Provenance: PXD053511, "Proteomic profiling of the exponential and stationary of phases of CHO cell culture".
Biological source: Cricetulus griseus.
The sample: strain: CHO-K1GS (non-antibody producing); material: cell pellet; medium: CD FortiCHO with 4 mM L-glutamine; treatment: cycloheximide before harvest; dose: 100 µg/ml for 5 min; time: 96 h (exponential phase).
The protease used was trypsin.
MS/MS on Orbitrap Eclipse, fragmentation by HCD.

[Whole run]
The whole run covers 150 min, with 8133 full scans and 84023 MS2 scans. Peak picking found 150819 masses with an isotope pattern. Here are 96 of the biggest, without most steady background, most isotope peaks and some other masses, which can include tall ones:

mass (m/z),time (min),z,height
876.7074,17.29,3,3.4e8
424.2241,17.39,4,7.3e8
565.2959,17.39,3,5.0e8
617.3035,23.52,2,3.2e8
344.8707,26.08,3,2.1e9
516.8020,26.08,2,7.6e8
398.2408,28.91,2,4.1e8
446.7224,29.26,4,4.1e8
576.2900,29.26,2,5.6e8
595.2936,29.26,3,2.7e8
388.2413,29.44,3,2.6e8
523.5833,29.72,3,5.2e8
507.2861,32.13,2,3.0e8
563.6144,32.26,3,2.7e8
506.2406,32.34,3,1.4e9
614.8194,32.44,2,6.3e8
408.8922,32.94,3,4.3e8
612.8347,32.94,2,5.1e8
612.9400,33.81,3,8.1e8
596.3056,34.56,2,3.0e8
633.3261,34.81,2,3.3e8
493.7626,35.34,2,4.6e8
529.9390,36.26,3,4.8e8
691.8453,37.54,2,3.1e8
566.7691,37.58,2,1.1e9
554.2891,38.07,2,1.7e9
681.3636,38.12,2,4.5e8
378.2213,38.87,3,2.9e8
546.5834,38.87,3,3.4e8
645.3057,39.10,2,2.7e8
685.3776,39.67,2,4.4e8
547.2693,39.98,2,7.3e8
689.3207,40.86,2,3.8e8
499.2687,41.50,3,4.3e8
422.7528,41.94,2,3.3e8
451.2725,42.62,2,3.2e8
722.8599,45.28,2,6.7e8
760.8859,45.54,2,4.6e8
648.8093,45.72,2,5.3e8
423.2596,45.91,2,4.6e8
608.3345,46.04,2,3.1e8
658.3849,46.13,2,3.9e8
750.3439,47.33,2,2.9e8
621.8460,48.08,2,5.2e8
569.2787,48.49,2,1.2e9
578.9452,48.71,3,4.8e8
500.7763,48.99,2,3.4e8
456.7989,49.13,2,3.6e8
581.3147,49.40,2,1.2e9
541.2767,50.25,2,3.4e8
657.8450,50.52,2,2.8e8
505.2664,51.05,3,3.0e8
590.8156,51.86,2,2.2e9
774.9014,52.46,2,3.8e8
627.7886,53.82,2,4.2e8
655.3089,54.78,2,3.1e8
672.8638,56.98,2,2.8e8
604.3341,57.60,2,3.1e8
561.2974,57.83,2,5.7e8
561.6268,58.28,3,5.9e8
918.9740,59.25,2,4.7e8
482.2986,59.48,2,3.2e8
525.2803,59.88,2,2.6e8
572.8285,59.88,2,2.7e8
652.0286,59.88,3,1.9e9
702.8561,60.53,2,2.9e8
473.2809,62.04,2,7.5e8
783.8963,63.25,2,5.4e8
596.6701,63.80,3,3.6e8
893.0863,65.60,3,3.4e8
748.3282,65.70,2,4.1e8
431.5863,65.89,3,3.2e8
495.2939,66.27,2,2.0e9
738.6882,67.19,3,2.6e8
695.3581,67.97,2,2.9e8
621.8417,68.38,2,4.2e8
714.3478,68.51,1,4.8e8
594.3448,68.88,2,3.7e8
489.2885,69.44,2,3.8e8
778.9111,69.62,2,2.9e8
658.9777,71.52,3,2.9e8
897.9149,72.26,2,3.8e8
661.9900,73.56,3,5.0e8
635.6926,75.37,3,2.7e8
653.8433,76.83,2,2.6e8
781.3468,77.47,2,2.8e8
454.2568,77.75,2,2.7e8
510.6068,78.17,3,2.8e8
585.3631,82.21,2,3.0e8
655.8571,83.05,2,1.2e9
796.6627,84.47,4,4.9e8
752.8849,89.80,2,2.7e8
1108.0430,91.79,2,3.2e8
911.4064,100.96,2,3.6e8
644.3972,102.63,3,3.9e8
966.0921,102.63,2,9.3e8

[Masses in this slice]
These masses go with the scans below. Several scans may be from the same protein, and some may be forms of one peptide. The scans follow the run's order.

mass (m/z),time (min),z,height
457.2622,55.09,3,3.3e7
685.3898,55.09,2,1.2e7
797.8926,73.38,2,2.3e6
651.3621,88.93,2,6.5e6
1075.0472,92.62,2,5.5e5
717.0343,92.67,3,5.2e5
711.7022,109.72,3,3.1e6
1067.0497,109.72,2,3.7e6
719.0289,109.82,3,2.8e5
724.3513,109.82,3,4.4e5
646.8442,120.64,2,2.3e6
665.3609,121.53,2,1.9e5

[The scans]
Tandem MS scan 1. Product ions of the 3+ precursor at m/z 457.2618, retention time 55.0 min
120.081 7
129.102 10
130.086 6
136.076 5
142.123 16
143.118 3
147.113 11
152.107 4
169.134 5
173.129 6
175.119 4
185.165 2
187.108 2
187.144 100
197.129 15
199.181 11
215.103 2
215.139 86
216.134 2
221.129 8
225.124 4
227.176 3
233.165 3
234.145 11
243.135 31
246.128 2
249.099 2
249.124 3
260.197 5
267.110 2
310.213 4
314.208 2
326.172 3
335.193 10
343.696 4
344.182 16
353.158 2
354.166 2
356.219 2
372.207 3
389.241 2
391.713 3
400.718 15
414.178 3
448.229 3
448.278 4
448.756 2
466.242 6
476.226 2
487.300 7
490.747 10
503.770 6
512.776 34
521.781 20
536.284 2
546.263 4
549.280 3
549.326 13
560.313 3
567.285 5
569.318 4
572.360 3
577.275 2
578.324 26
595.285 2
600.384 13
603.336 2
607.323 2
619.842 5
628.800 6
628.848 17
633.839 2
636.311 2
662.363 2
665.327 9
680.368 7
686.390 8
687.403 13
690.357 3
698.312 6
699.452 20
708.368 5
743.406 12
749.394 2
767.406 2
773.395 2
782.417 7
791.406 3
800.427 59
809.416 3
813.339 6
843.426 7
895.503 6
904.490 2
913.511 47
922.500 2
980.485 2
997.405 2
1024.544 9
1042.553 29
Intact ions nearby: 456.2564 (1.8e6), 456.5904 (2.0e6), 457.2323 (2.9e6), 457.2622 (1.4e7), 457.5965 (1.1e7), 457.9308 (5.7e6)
Fragment annotation: 129.102 [y1-H2O], 130.086 [y1-NH3], 147.113 [y1], 187.144 [a2], 197.129 [b2-H2O], 215.139 [b2], 216.134 [y2-H2O], 225.124 [int(LE-H2O)], 234.145 [y2], 243.135 [int(LE)], 310.213 [b3-H2O], 326.172 [int(TLE-H2O)], 335.193 [y3], 343.696 [y6 2+], 344.182 [int(TLE)], 353.158 [int(GGHT)], 356.219 [int(LEL)], 372.207 [y7 2+], 391.713 [y8-H2O 2+], 400.718 [y8 2+], 448.278 [y4], 512.776 [y10-H2O 2+], 521.781 [y10 2+], 549.326 [y5], 569.318 [y11-H2O 2+], 578.324 [y11 2+], 603.336 [b12-H2O 2+], 619.842 [y12-H2O 2+], 628.848 [y12 2+], 686.390 [y6], 743.406 [y7], 782.417 [y8-H2O], 800.427 [y8], 895.503 [y9-H2O], 904.490 [b9-H2O], 913.511 [y9], 922.500 [b9], 1024.544 [y10-H2O], 1042.553 [y10]
Leading candidate: ITLELGGHTLTSK (0.99)
Looks chimeric with: TLVLAQIR [z=2] - 175.119 [y1], 314.208 [b3], 487.300 [y4], 600.384 [y5], 699.452 [y6]

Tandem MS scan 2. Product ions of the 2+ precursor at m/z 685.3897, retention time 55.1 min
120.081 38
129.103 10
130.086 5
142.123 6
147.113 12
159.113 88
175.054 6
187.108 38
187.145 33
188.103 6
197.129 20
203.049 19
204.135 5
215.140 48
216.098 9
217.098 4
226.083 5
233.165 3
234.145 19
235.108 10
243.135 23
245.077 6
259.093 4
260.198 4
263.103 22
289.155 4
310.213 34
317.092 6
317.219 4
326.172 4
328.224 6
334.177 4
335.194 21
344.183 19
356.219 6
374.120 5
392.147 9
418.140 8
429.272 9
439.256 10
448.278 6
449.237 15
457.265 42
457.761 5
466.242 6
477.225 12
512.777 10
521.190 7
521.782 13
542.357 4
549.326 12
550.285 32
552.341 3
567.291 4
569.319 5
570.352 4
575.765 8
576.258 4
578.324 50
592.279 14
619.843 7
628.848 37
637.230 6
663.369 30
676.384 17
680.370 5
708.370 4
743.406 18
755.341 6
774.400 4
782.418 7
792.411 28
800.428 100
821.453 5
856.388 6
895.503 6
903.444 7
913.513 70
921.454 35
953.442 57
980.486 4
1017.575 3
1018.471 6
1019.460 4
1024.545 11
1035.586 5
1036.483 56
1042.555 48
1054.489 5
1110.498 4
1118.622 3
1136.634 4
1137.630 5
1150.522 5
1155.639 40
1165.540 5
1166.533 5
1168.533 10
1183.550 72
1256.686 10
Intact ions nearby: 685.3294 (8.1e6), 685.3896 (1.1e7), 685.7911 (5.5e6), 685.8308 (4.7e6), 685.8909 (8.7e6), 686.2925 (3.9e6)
Same neutral mass as scan 1, in a different charge state and at about the same time. Shared peaks include that scan's y5, y7, y8, y9, y10, y10 2+, y11 2+ and y12 2+.
Fragment annotation: 129.103 [y1-H2O], 130.086 [y1-NH3], 147.113 [y1], 187.145 [a2], 197.129 [b2-H2O], 215.140 [b2], 234.145 [y2], 243.135 [int(LE)], 310.213 [b3-H2O], 326.172 [int(TLE-H2O)], 328.224 [b3], 335.194 [y3], 344.183 [int(TLE)], 356.219 [int(LEL)], 429.272 [a4], 439.256 [b4-H2O], 448.278 [y4], 457.265 [b4], 512.777 [y10-H2O 2+], 521.782 [y10 2+], 542.357 [a5], 549.326 [y5], 552.341 [b5-H2O], 569.319 [y11-H2O 2+], 570.352 [b5], 578.324 [y11 2+], 619.843 [y12-H2O 2+], 628.848 [y12 2+], 676.384 [precursor-H2O 2+], 743.406 [y7], 782.418 [y8-H2O], 800.428 [y8], 821.453 [b8], 895.503 [y9-H2O], 913.513 [y9], 1017.575 [b10-H2O], 1024.545 [y10-H2O], 1035.586 [b10], 1042.555 [y10], 1118.622 [b11-H2O], 1136.634 [b11], 1137.630 [y11-H2O], 1155.639 [y11], 1256.686 [y12]
Leading candidate: ITLELGGHTLTSK (0.99)
Looks chimeric with: SVFDEELTNTSK [z=2] - 187.108 [b2], 334.177 [b3], 449.237 [y4], 550.285 [y5], 663.369 [y6], 792.411 [y7], 921.454 [y8], 1036.483 [y9], 1183.550 [y10]

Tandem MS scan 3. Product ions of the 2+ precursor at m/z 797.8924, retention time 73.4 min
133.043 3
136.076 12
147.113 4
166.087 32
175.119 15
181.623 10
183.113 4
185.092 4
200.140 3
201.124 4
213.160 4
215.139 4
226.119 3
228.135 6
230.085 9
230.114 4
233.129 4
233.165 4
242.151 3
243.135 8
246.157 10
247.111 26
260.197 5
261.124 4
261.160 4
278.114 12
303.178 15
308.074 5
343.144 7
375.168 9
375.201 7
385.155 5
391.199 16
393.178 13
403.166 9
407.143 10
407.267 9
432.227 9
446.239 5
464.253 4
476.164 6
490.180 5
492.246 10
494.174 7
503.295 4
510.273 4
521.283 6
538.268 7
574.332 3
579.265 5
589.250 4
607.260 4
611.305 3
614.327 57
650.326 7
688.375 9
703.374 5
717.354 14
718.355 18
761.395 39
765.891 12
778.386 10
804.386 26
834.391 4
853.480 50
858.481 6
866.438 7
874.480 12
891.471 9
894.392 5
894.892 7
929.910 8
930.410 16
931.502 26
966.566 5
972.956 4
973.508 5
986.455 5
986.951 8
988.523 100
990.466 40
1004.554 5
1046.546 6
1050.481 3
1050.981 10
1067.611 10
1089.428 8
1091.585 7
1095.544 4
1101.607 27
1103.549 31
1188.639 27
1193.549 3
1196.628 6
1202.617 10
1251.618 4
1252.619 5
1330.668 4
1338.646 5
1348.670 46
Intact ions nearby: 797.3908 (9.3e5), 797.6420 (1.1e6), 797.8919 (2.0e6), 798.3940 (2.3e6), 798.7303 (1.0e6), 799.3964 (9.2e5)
Fragment annotation: 133.043 [imm. C(cam)], 175.119 [y1], 183.113 [b2-CH4SO], 228.135 [int(LGG)], 246.157 [y2], 247.111 [b2], 343.144 [b3-CH4SO], 375.201 [y3], 407.143 [b3], 446.239 [y4], 476.164 [b4-H2O], 494.174 [b4], 579.265 [a5], 589.250 [b5-H2O], 607.260 [b5], 614.327 [y6], 761.395 [y7], 765.891 [precursor-CH4SO 2+], 834.391 [b8], 874.480 [y8], 931.502 [y9], 988.523 [y10], 1101.607 [y11], 1188.639 [y12], 1330.668 [y13-H2O], 1348.670 [y13]
Leading candidate: VM(ox)C(cam)SLGGLFPAAEAR (0.99)

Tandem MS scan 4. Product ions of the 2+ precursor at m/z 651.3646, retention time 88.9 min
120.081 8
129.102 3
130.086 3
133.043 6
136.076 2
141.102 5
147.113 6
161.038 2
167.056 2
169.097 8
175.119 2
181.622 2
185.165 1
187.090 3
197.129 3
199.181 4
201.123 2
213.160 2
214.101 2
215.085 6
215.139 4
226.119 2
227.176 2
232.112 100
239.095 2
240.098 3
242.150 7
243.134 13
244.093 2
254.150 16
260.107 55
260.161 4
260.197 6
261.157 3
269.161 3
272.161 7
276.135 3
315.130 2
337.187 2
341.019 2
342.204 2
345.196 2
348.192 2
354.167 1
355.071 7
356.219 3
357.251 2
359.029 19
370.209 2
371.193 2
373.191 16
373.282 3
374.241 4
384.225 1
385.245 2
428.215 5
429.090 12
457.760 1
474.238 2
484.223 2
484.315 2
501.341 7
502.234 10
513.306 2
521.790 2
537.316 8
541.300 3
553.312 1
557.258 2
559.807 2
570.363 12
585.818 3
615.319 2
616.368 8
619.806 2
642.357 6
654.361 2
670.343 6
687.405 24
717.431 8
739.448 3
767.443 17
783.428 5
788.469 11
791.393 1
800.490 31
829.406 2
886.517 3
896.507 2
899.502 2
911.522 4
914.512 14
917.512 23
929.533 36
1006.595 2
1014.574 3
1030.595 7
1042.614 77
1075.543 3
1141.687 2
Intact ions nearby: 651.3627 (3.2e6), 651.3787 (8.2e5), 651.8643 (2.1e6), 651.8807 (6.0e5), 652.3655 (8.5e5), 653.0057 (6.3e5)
Fragment annotation: 129.102 [y1-H2O], 130.086 [y1-NH3], 133.043 [a1], 147.113 [y1], 185.165 [int(VL-CO)], 199.181 [int(IL-CO)], 213.160 [int(VL)], 215.139 [int(LE-CO)], 227.176 [int(IL)], 232.112 [a2], 242.150 [int(QI)], 243.134 [int(LE)], 244.093 [int(DQ)], 260.107 [b2], 260.197 [y2], 315.130 [int(ADQ)], 342.204 [int(VLE)], 345.196 [a3], 356.219 [int(LEL)], 373.191 [b3], 373.282 [y3], 428.215 [int(LADQ)], 474.238 [a4], 484.223 [b4-H2O], 484.315 [y4-NH3], 501.341 [y4], 502.234 [b4], 615.319 [b5], 616.368 [y5], 642.357 [precursor-H2O 2+], 687.405 [y6], 800.490 [y7], 911.522 [y8-H2O], 929.533 [y8], 1042.614 [y9], 1141.687 [y10]
Leading candidate: C(cam)VLELADQILK (0.99)
Looks chimeric with: GTLIEAFPVLGGK [z=2] - 261.157 [y3], 272.161 [b3], 374.241 [y4], 385.245 [b4], 570.363 [y6], 717.431 [y7], 788.469 [y8], 917.512 [y9], 1030.595 [y10]

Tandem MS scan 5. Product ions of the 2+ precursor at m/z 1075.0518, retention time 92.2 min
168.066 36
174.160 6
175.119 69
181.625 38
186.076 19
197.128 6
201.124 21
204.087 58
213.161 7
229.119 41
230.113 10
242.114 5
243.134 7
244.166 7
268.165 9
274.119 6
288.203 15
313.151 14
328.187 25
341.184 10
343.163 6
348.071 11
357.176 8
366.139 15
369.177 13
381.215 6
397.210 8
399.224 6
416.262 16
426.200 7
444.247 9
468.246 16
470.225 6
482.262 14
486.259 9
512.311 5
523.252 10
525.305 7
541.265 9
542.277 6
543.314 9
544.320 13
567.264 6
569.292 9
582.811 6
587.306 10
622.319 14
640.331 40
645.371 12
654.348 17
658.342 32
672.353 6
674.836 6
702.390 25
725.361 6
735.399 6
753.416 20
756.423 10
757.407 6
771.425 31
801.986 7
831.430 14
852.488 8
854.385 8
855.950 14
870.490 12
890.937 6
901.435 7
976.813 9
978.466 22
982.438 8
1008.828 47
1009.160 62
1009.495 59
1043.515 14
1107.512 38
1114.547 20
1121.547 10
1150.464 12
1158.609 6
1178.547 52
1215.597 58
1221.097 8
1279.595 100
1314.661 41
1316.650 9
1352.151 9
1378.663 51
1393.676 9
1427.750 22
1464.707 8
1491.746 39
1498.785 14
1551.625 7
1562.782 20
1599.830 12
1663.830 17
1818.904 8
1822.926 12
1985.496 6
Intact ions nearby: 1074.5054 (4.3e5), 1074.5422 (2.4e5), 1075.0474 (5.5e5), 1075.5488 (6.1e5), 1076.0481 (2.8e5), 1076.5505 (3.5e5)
Fragment annotation: 175.119 [y1], 201.124 [a2], 213.161 [int(LV)], 229.119 [b2], 230.113 [int(TQ)], 288.203 [y2], 328.187 [b3], 397.210 [b4-H2O], 416.262 [y3], 468.246 [b5-H2O], 486.259 [b5], 544.320 [y4], 569.292 [b6-H2O], 587.306 [b6], 640.331 [b7-H2O], 645.371 [y5], 658.342 [b7], 702.390 [y6], 753.416 [b8-H2O], 771.425 [b8], 831.430 [y7], 852.488 [b9-H2O], 870.490 [b9], 978.466 [y8], 1043.515 [y9-CH4SO], 1107.512 [y9], 1114.547 [y10-CH4SO], 1178.547 [y10], 1215.597 [y11-CH4SO], 1279.595 [y11], 1314.661 [y12-CH4SO], 1378.663 [y12], 1427.750 [y13-CH4SO], 1491.746 [y13], 1498.785 [y14-CH4SO], 1562.782 [y14], 1599.830 [y15-CH4SO], 1663.830 [y15]
Leading candidate: DLVSATALVTAEM(ox)EGTQQLR (0.99)

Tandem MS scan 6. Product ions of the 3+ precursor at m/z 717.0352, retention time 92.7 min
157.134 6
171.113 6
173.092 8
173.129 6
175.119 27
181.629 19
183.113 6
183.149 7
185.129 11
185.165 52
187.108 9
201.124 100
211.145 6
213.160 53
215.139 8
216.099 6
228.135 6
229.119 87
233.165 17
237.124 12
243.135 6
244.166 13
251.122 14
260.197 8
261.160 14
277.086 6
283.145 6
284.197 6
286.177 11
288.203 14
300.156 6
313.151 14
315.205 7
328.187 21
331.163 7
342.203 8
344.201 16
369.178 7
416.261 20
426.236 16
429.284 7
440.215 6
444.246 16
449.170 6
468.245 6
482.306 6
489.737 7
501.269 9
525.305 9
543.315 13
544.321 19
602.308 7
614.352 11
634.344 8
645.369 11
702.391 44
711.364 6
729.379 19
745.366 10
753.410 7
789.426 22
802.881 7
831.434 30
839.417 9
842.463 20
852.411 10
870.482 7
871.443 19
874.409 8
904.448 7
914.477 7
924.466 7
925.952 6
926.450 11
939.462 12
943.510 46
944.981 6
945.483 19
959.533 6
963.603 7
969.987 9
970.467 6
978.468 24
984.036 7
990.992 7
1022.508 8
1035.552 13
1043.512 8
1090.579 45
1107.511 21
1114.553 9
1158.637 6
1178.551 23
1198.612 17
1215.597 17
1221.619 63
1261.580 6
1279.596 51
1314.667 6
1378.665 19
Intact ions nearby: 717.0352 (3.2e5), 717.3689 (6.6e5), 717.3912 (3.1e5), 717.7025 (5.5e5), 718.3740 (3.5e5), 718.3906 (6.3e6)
Same neutral mass as scan 5, in a different charge state and at about the same time. Shared peaks include that scan's y5, y6, y7, y8, y9, y10, y11 and y12.
Fragment annotation: 175.119 [y1], 201.124 [a2], 229.119 [b2], 284.197 [int(ALV)], 286.177 [int(TAL)], 288.203 [y2], 328.187 [b3], 331.163 [int(SATA)], 416.261 [y3], 449.170 [int(TAEM(ox))], 468.245 [b5-H2O], 489.737 [y8 2+], 544.321 [y4], 645.369 [y5], 702.391 [y6], 753.410 [b8-H2O], 831.434 [y7], 914.477 [y8-CH4SO], 978.468 [y8], 1043.512 [y9-CH4SO], 1107.511 [y9], 1114.553 [y10-CH4SO], 1178.551 [y10], 1215.597 [y11-CH4SO], 1261.580 [y11-H2O], 1279.596 [y11], 1314.667 [y12-CH4SO], 1378.665 [y12]
Leading candidate: DLVSATALVTAEM(ox)EGTQQLR (0.99)
Looks chimeric with: IVMFTIDIGEAPK [z=2] - 213.160 [b2], 244.166 [y2], 315.205 [y3], 344.201 [b3], 444.246 [y4], 501.269 [y5], 614.352 [y6], 729.379 [y7], 842.463 [y8], 943.510 [y9], 1090.579 [y10], 1221.619 [y11]

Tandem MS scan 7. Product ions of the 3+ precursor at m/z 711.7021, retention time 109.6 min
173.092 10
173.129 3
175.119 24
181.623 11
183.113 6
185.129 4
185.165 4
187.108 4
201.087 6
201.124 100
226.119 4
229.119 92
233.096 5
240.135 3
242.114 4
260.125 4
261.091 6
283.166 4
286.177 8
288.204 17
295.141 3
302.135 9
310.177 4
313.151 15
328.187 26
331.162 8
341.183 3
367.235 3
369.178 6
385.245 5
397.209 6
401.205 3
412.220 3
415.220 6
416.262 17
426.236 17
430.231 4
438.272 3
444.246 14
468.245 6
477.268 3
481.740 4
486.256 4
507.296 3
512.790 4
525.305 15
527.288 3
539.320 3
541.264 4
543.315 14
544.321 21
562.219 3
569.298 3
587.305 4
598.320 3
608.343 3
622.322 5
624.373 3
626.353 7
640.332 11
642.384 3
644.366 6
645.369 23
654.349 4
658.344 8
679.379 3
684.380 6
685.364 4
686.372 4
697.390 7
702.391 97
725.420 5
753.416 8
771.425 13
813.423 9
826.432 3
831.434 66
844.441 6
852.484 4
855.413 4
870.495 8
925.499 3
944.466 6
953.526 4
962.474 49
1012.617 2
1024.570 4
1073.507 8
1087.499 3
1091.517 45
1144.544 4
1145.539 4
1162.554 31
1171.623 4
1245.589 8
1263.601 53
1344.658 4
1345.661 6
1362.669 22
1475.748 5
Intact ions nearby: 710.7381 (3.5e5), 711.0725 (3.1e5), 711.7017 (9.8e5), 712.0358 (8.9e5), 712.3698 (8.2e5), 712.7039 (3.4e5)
Relative to scan 6, this peptide measures about 16.00 Da lighter. Recurring here: scan 6's b3, y1, y2, y3, y4, y5, y6 and y7. Moved by the same mass, divided by the ion's charge: scan 6's y8 to 962.474, y8 2+ to 481.740, y9 to 1091.517, y10 to 1162.554, y11 to 1263.601.
Fragment annotation: 173.092 [int(AT)], 175.119 [y1], 185.129 [int(AL)], 187.108 [int(VS)], 201.087 [int(AE)], 201.124 [a2], 229.119 [b2], 233.096 [int(EM-CO)], 242.114 [int(SAT-H2O)], 260.125 [int(SAT)], 261.091 [int(EM)], 286.177 [int(TAL)], 288.204 [y2], 302.135 [int(TAE)], 310.177 [b3-H2O], 328.187 [b3], 331.162 [int(SATA)], 385.245 [int(TALV)], 397.209 [b4-H2O], 401.205 [int(VTAE)], 415.220 [b4], 416.262 [y3], 468.245 [b5-H2O], 481.740 [y8 2+], 486.256 [b5], 544.321 [y4], 569.298 [b6-H2O], 587.305 [b6], 640.332 [b7-H2O], 645.369 [y5], 658.344 [b7], 684.380 [y6-H2O], 685.364 [y6-NH3], 702.391 [y6], 753.416 [b8-H2O], 771.425 [b8], 813.423 [y7-H2O], 831.434 [y7], 852.484 [b9-H2O], 870.495 [b9], 944.466 [y8-H2O], 953.526 [b10-H2O], 962.474 [y8], 1024.570 [b11-H2O], 1073.507 [y9-H2O], 1091.517 [y9], 1144.544 [y10-H2O], 1145.539 [y10-H2O 13C], 1162.554 [y10], 1171.623 [b12], 1245.589 [y11-H2O], 1263.601 [y11], 1344.658 [y12-H2O], 1345.661 [y12-H2O 13C], 1362.669 [y12], 1475.748 [y13]
Leading candidate: DLVSATALVTAEMEGTQQLR (0.99)

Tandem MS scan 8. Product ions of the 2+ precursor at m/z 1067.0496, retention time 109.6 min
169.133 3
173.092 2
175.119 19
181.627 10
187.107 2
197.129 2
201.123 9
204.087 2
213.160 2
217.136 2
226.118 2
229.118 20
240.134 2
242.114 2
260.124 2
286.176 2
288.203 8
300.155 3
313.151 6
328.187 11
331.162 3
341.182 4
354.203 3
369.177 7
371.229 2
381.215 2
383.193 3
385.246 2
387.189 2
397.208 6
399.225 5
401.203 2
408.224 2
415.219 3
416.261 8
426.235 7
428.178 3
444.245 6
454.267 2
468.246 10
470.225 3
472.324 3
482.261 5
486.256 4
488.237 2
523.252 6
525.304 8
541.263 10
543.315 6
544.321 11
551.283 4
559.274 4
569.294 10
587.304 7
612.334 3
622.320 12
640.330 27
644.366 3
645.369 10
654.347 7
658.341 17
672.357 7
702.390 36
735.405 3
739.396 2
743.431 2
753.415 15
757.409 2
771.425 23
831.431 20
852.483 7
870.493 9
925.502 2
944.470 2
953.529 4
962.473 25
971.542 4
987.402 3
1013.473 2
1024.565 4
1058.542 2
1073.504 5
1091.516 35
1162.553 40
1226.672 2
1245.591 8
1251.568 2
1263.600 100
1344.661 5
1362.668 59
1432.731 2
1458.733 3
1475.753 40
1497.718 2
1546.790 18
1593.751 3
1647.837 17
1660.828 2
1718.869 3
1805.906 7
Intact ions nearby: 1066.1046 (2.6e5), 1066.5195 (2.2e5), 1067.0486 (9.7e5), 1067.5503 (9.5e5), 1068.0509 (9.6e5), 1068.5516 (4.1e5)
The same neutral mass as scan 7, in a different charge state and at about the same time. The peaks in common include scan 7's y6, y7, y8, y9, y10, y11, y12 and y13.
Fragment annotation: 173.092 [int(AT)], 175.119 [y1], 187.107 [int(VS)], 201.123 [a2], 213.160 [int(LV)], 229.118 [b2], 242.114 [int(SAT-H2O)], 260.124 [int(SAT)], 286.176 [int(TAL)], 288.203 [y2], 328.187 [b3], 331.162 [int(SATA)], 371.229 [int(LVSA)], 385.246 [int(TALV)], 397.208 [b4-H2O], 401.203 [int(VTAE)], 415.219 [b4], 416.261 [y3], 468.246 [b5-H2O], 486.256 [b5], 544.321 [y4], 569.294 [b6-H2O], 587.304 [b6], 640.330 [b7-H2O], 645.369 [y5], 658.341 [b7], 702.390 [y6], 743.431 [a8], 753.415 [b8-H2O], 771.425 [b8], 831.431 [y7], 852.483 [b9-H2O], 870.493 [b9], 944.470 [y8-H2O], 953.529 [b10-H2O], 962.473 [y8], 971.542 [b10], 1024.565 [b11-H2O], 1058.542 [precursor-NH3 2+], 1073.504 [y9-H2O], 1091.516 [y9], 1162.553 [y10], 1245.591 [y11-H2O], 1263.600 [y11], 1344.661 [y12-H2O], 1362.668 [y12], 1458.733 [y13-NH3], 1475.753 [y13], 1546.790 [y14], 1647.837 [y15], 1718.869 [y16], 1805.906 [y17]
Leading candidate: DLVSATALVTAEMEGTQQLR (0.99)

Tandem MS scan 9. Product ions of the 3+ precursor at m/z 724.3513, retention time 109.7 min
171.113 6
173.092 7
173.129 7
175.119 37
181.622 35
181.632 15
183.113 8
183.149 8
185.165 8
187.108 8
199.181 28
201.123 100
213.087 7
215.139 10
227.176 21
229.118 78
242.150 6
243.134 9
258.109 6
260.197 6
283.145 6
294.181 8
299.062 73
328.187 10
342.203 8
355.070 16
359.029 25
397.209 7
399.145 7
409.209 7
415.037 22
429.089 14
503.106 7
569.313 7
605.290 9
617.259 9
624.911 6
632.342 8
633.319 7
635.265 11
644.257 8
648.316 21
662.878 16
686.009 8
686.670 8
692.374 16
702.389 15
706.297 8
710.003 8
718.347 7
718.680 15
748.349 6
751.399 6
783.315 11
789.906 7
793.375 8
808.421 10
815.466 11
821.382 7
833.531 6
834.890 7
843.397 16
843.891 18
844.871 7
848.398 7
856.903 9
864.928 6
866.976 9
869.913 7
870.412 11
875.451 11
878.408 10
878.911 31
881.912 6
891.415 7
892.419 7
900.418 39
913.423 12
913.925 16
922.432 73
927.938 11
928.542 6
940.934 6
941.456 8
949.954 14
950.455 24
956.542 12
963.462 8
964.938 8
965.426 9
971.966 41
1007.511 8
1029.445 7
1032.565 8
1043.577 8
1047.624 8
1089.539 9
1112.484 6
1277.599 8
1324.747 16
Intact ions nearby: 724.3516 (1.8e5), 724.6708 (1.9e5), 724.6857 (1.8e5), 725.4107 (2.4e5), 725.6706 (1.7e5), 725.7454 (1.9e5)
Fragment annotation: 175.119 [y1], 201.123 [a2], 229.118 [b2], 328.187 [b3], 397.209 [b4-H2O], 648.316 [y18 3+], 686.009 [y19 3+], 702.389 [y6], 718.347 [precursor-H2O 3+], 718.680 [precursor-NH3 3+], 748.349 [y13-H2O 2+], 834.890 [y15-NH3 2+], 843.397 [y15 2+], 843.891 [y15 2+ 13C], 869.913 [y16-H2O 2+], 870.412 [y16-H2O 2+ 13C], 878.911 [y16 2+], 913.423 [y17-H2O 2+], 913.925 [y17-NH3 2+], 922.432 [y17 2+], 971.966 [y18 2+]
Leading candidate: DLVSATALVTAEMEGTQQLR + a calcium ion in place of two protons (+37.947 Da) (site open) (0.30)

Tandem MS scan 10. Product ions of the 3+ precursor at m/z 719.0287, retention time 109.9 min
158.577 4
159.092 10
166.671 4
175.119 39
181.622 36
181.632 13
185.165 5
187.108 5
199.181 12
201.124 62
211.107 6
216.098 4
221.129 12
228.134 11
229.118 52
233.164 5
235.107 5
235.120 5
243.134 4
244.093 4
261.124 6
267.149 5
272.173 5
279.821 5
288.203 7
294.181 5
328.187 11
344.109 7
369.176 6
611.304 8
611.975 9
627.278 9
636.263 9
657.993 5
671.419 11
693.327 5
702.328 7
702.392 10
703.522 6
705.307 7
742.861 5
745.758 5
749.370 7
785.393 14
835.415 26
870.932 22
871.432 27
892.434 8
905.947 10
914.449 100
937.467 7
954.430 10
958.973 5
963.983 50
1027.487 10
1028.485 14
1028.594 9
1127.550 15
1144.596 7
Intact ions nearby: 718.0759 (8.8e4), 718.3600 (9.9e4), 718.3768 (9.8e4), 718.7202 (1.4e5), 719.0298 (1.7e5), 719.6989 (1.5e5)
Fragment annotation: 175.119 [y1], 187.108 [int(VS)], 201.124 [a2], 211.107 [b2-H2O], 229.118 [b2], 288.203 [y2], 328.187 [b3], 702.392 [y6], 749.370 [y13 2+], 835.415 [y15 2+], 870.932 [y16 2+], 871.432 [y16 2+ 13C], 914.449 [y17 2+], 963.983 [y18 2+]
Leading candidate: DLVSATALVTAEMEGTQQLR, carrying a sodium ion in place of a proton (+21.982 Da) at an undetermined site (0.40)

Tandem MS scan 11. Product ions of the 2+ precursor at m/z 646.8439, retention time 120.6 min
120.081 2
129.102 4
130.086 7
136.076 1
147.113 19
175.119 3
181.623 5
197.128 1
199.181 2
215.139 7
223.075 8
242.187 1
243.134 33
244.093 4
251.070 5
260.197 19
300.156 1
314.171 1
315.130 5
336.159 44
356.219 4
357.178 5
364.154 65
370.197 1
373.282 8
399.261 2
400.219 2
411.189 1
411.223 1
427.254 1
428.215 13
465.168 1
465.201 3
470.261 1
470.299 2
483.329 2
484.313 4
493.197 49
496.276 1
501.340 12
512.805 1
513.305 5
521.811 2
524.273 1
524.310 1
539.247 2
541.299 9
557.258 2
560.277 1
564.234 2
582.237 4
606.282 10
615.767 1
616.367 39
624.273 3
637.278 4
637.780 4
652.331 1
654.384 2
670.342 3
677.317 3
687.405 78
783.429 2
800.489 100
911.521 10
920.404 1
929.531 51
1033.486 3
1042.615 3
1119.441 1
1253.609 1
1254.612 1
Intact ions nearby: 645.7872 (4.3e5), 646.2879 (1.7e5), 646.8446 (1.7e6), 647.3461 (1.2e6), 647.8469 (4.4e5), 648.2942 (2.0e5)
Relative to scan 4, the neutral mass is about 9.04 Da lighter. Recurring here: scan 4's y2, y3, y4, y5, y6, y7, y8 and y9. Shifted by that mass: that scan's b2 to 251.070, b3 to 364.154, b4 to 493.197, b5 to 606.282.
Fragment annotation: 129.102 [y1-H2O], 130.086 [y1-NH3], 147.113 [y1], 215.139 [int(LE-CO)], 223.075 [a2], 242.187 [y2-H2O], 243.134 [int(LE)], 244.093 [int(DQ)], 251.070 [b2], 260.197 [y2], 300.156 [int(LAD)], 314.171 [int(ELA)], 315.130 [int(ADQ)], 336.159 [a3], 356.219 [int(LEL)], 357.178 [int(DQI)], 364.154 [b3], 373.282 [y3], 427.254 [int(LELA)], 428.215 [int(LADQ)], 465.201 [a4], 470.261 [int(DQIL)], 483.329 [y4-H2O], 484.313 [y4-NH3], 493.197 [b4], 501.340 [y4], 512.805 [y9-H2O 2+], 521.811 [y9 2+], 606.282 [b5], 616.367 [y5], 677.317 [b6], 687.405 [y6], 800.489 [y7], 911.521 [y8-H2O], 920.404 [b8], 929.531 [y8], 1033.486 [b9], 1042.615 [y9]
Leading candidate: C(triox)VLELADQILK (0.85)

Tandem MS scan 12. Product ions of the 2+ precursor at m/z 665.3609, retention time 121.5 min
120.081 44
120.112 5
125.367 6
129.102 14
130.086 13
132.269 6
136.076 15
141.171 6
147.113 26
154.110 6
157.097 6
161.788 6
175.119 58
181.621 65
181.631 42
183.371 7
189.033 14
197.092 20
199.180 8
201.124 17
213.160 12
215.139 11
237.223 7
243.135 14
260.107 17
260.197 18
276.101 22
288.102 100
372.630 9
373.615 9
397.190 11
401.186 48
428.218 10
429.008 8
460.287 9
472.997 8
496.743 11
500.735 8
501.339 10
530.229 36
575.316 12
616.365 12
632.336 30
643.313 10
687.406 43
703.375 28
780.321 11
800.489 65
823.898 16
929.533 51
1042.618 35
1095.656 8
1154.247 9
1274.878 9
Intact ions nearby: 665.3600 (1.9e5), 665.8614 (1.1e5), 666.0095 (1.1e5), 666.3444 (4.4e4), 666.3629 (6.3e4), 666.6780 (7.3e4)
Against scan 4, this peptide measures about 27.99 Da heavier. Recurring here: that scan's y1, y2, y4, y5, y6, y7, y8 and y9. Moved by the same mass: that scan's b2 to 288.102, b3 to 401.186, b4 to 530.229, b5 to 643.313.
Fragment annotation: 129.102 [y1-H2O], 130.086 [y1-NH3], 147.113 [y1], 189.033 [b1], 213.160 [int(VL)], 215.139 [int(LE-CO)], 243.135 [int(LE)], 260.107 [a2], 260.197 [y2], 288.102 [b2], 401.186 [b3], 428.218 [int(LADQ)], 501.339 [y4], 530.229 [b4], 616.365 [y5], 643.313 [b5], 687.406 [y6], 800.489 [y7], 929.533 [y8], 1042.618 [y9]
Leading candidate: (fo)-C(cam)VLELADQILK (0.90)

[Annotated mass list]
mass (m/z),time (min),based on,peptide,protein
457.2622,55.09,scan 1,ITLELGGHTLTSK,ICAM1
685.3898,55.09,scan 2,ITLELGGHTLTSK,ICAM1
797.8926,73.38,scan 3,VM(ox)C(cam)SLGGLFPAAEAR,ICAM1
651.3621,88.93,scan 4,C(cam)VLELADQILK,ICAM1
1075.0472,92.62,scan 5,DLVSATALVTAEM(ox)EGTQQLR,ICAM1
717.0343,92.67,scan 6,DLVSATALVTAEM(ox)EGTQQLR,ICAM1
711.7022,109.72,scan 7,DLVSATALVTAEMEGTQQLR,ICAM1
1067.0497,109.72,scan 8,DLVSATALVTAEMEGTQQLR,ICAM1
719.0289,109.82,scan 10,"DLVSATALVTAEMEGTQQLR and a sodium ion in place of a proton (+21.982 Da), position not fixed by the fragments (only a guess)","ICAM1, if the peptide is right"
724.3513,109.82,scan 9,DLVSATALVTAEMEGTQQLR with a calcium ion in place of two protons (+37.947 Da); the site is not settled (only a guess),"ICAM1, if the peptide is right"
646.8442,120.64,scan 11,C(triox)VLELADQILK,ICAM1
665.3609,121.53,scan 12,(fo)-C(cam)VLELADQILK,ICAM1

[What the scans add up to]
- Scans 1, 2, 3, 4, 5, 6, 7, 8, 11 and 12: 4 peptides of Intercellular adhesion molecule 1 (ICAM1, Q9ERF7). These scans cover residues 237-264 and 270-300 of its 527 residues. Scans 9 and 10 may belong here too.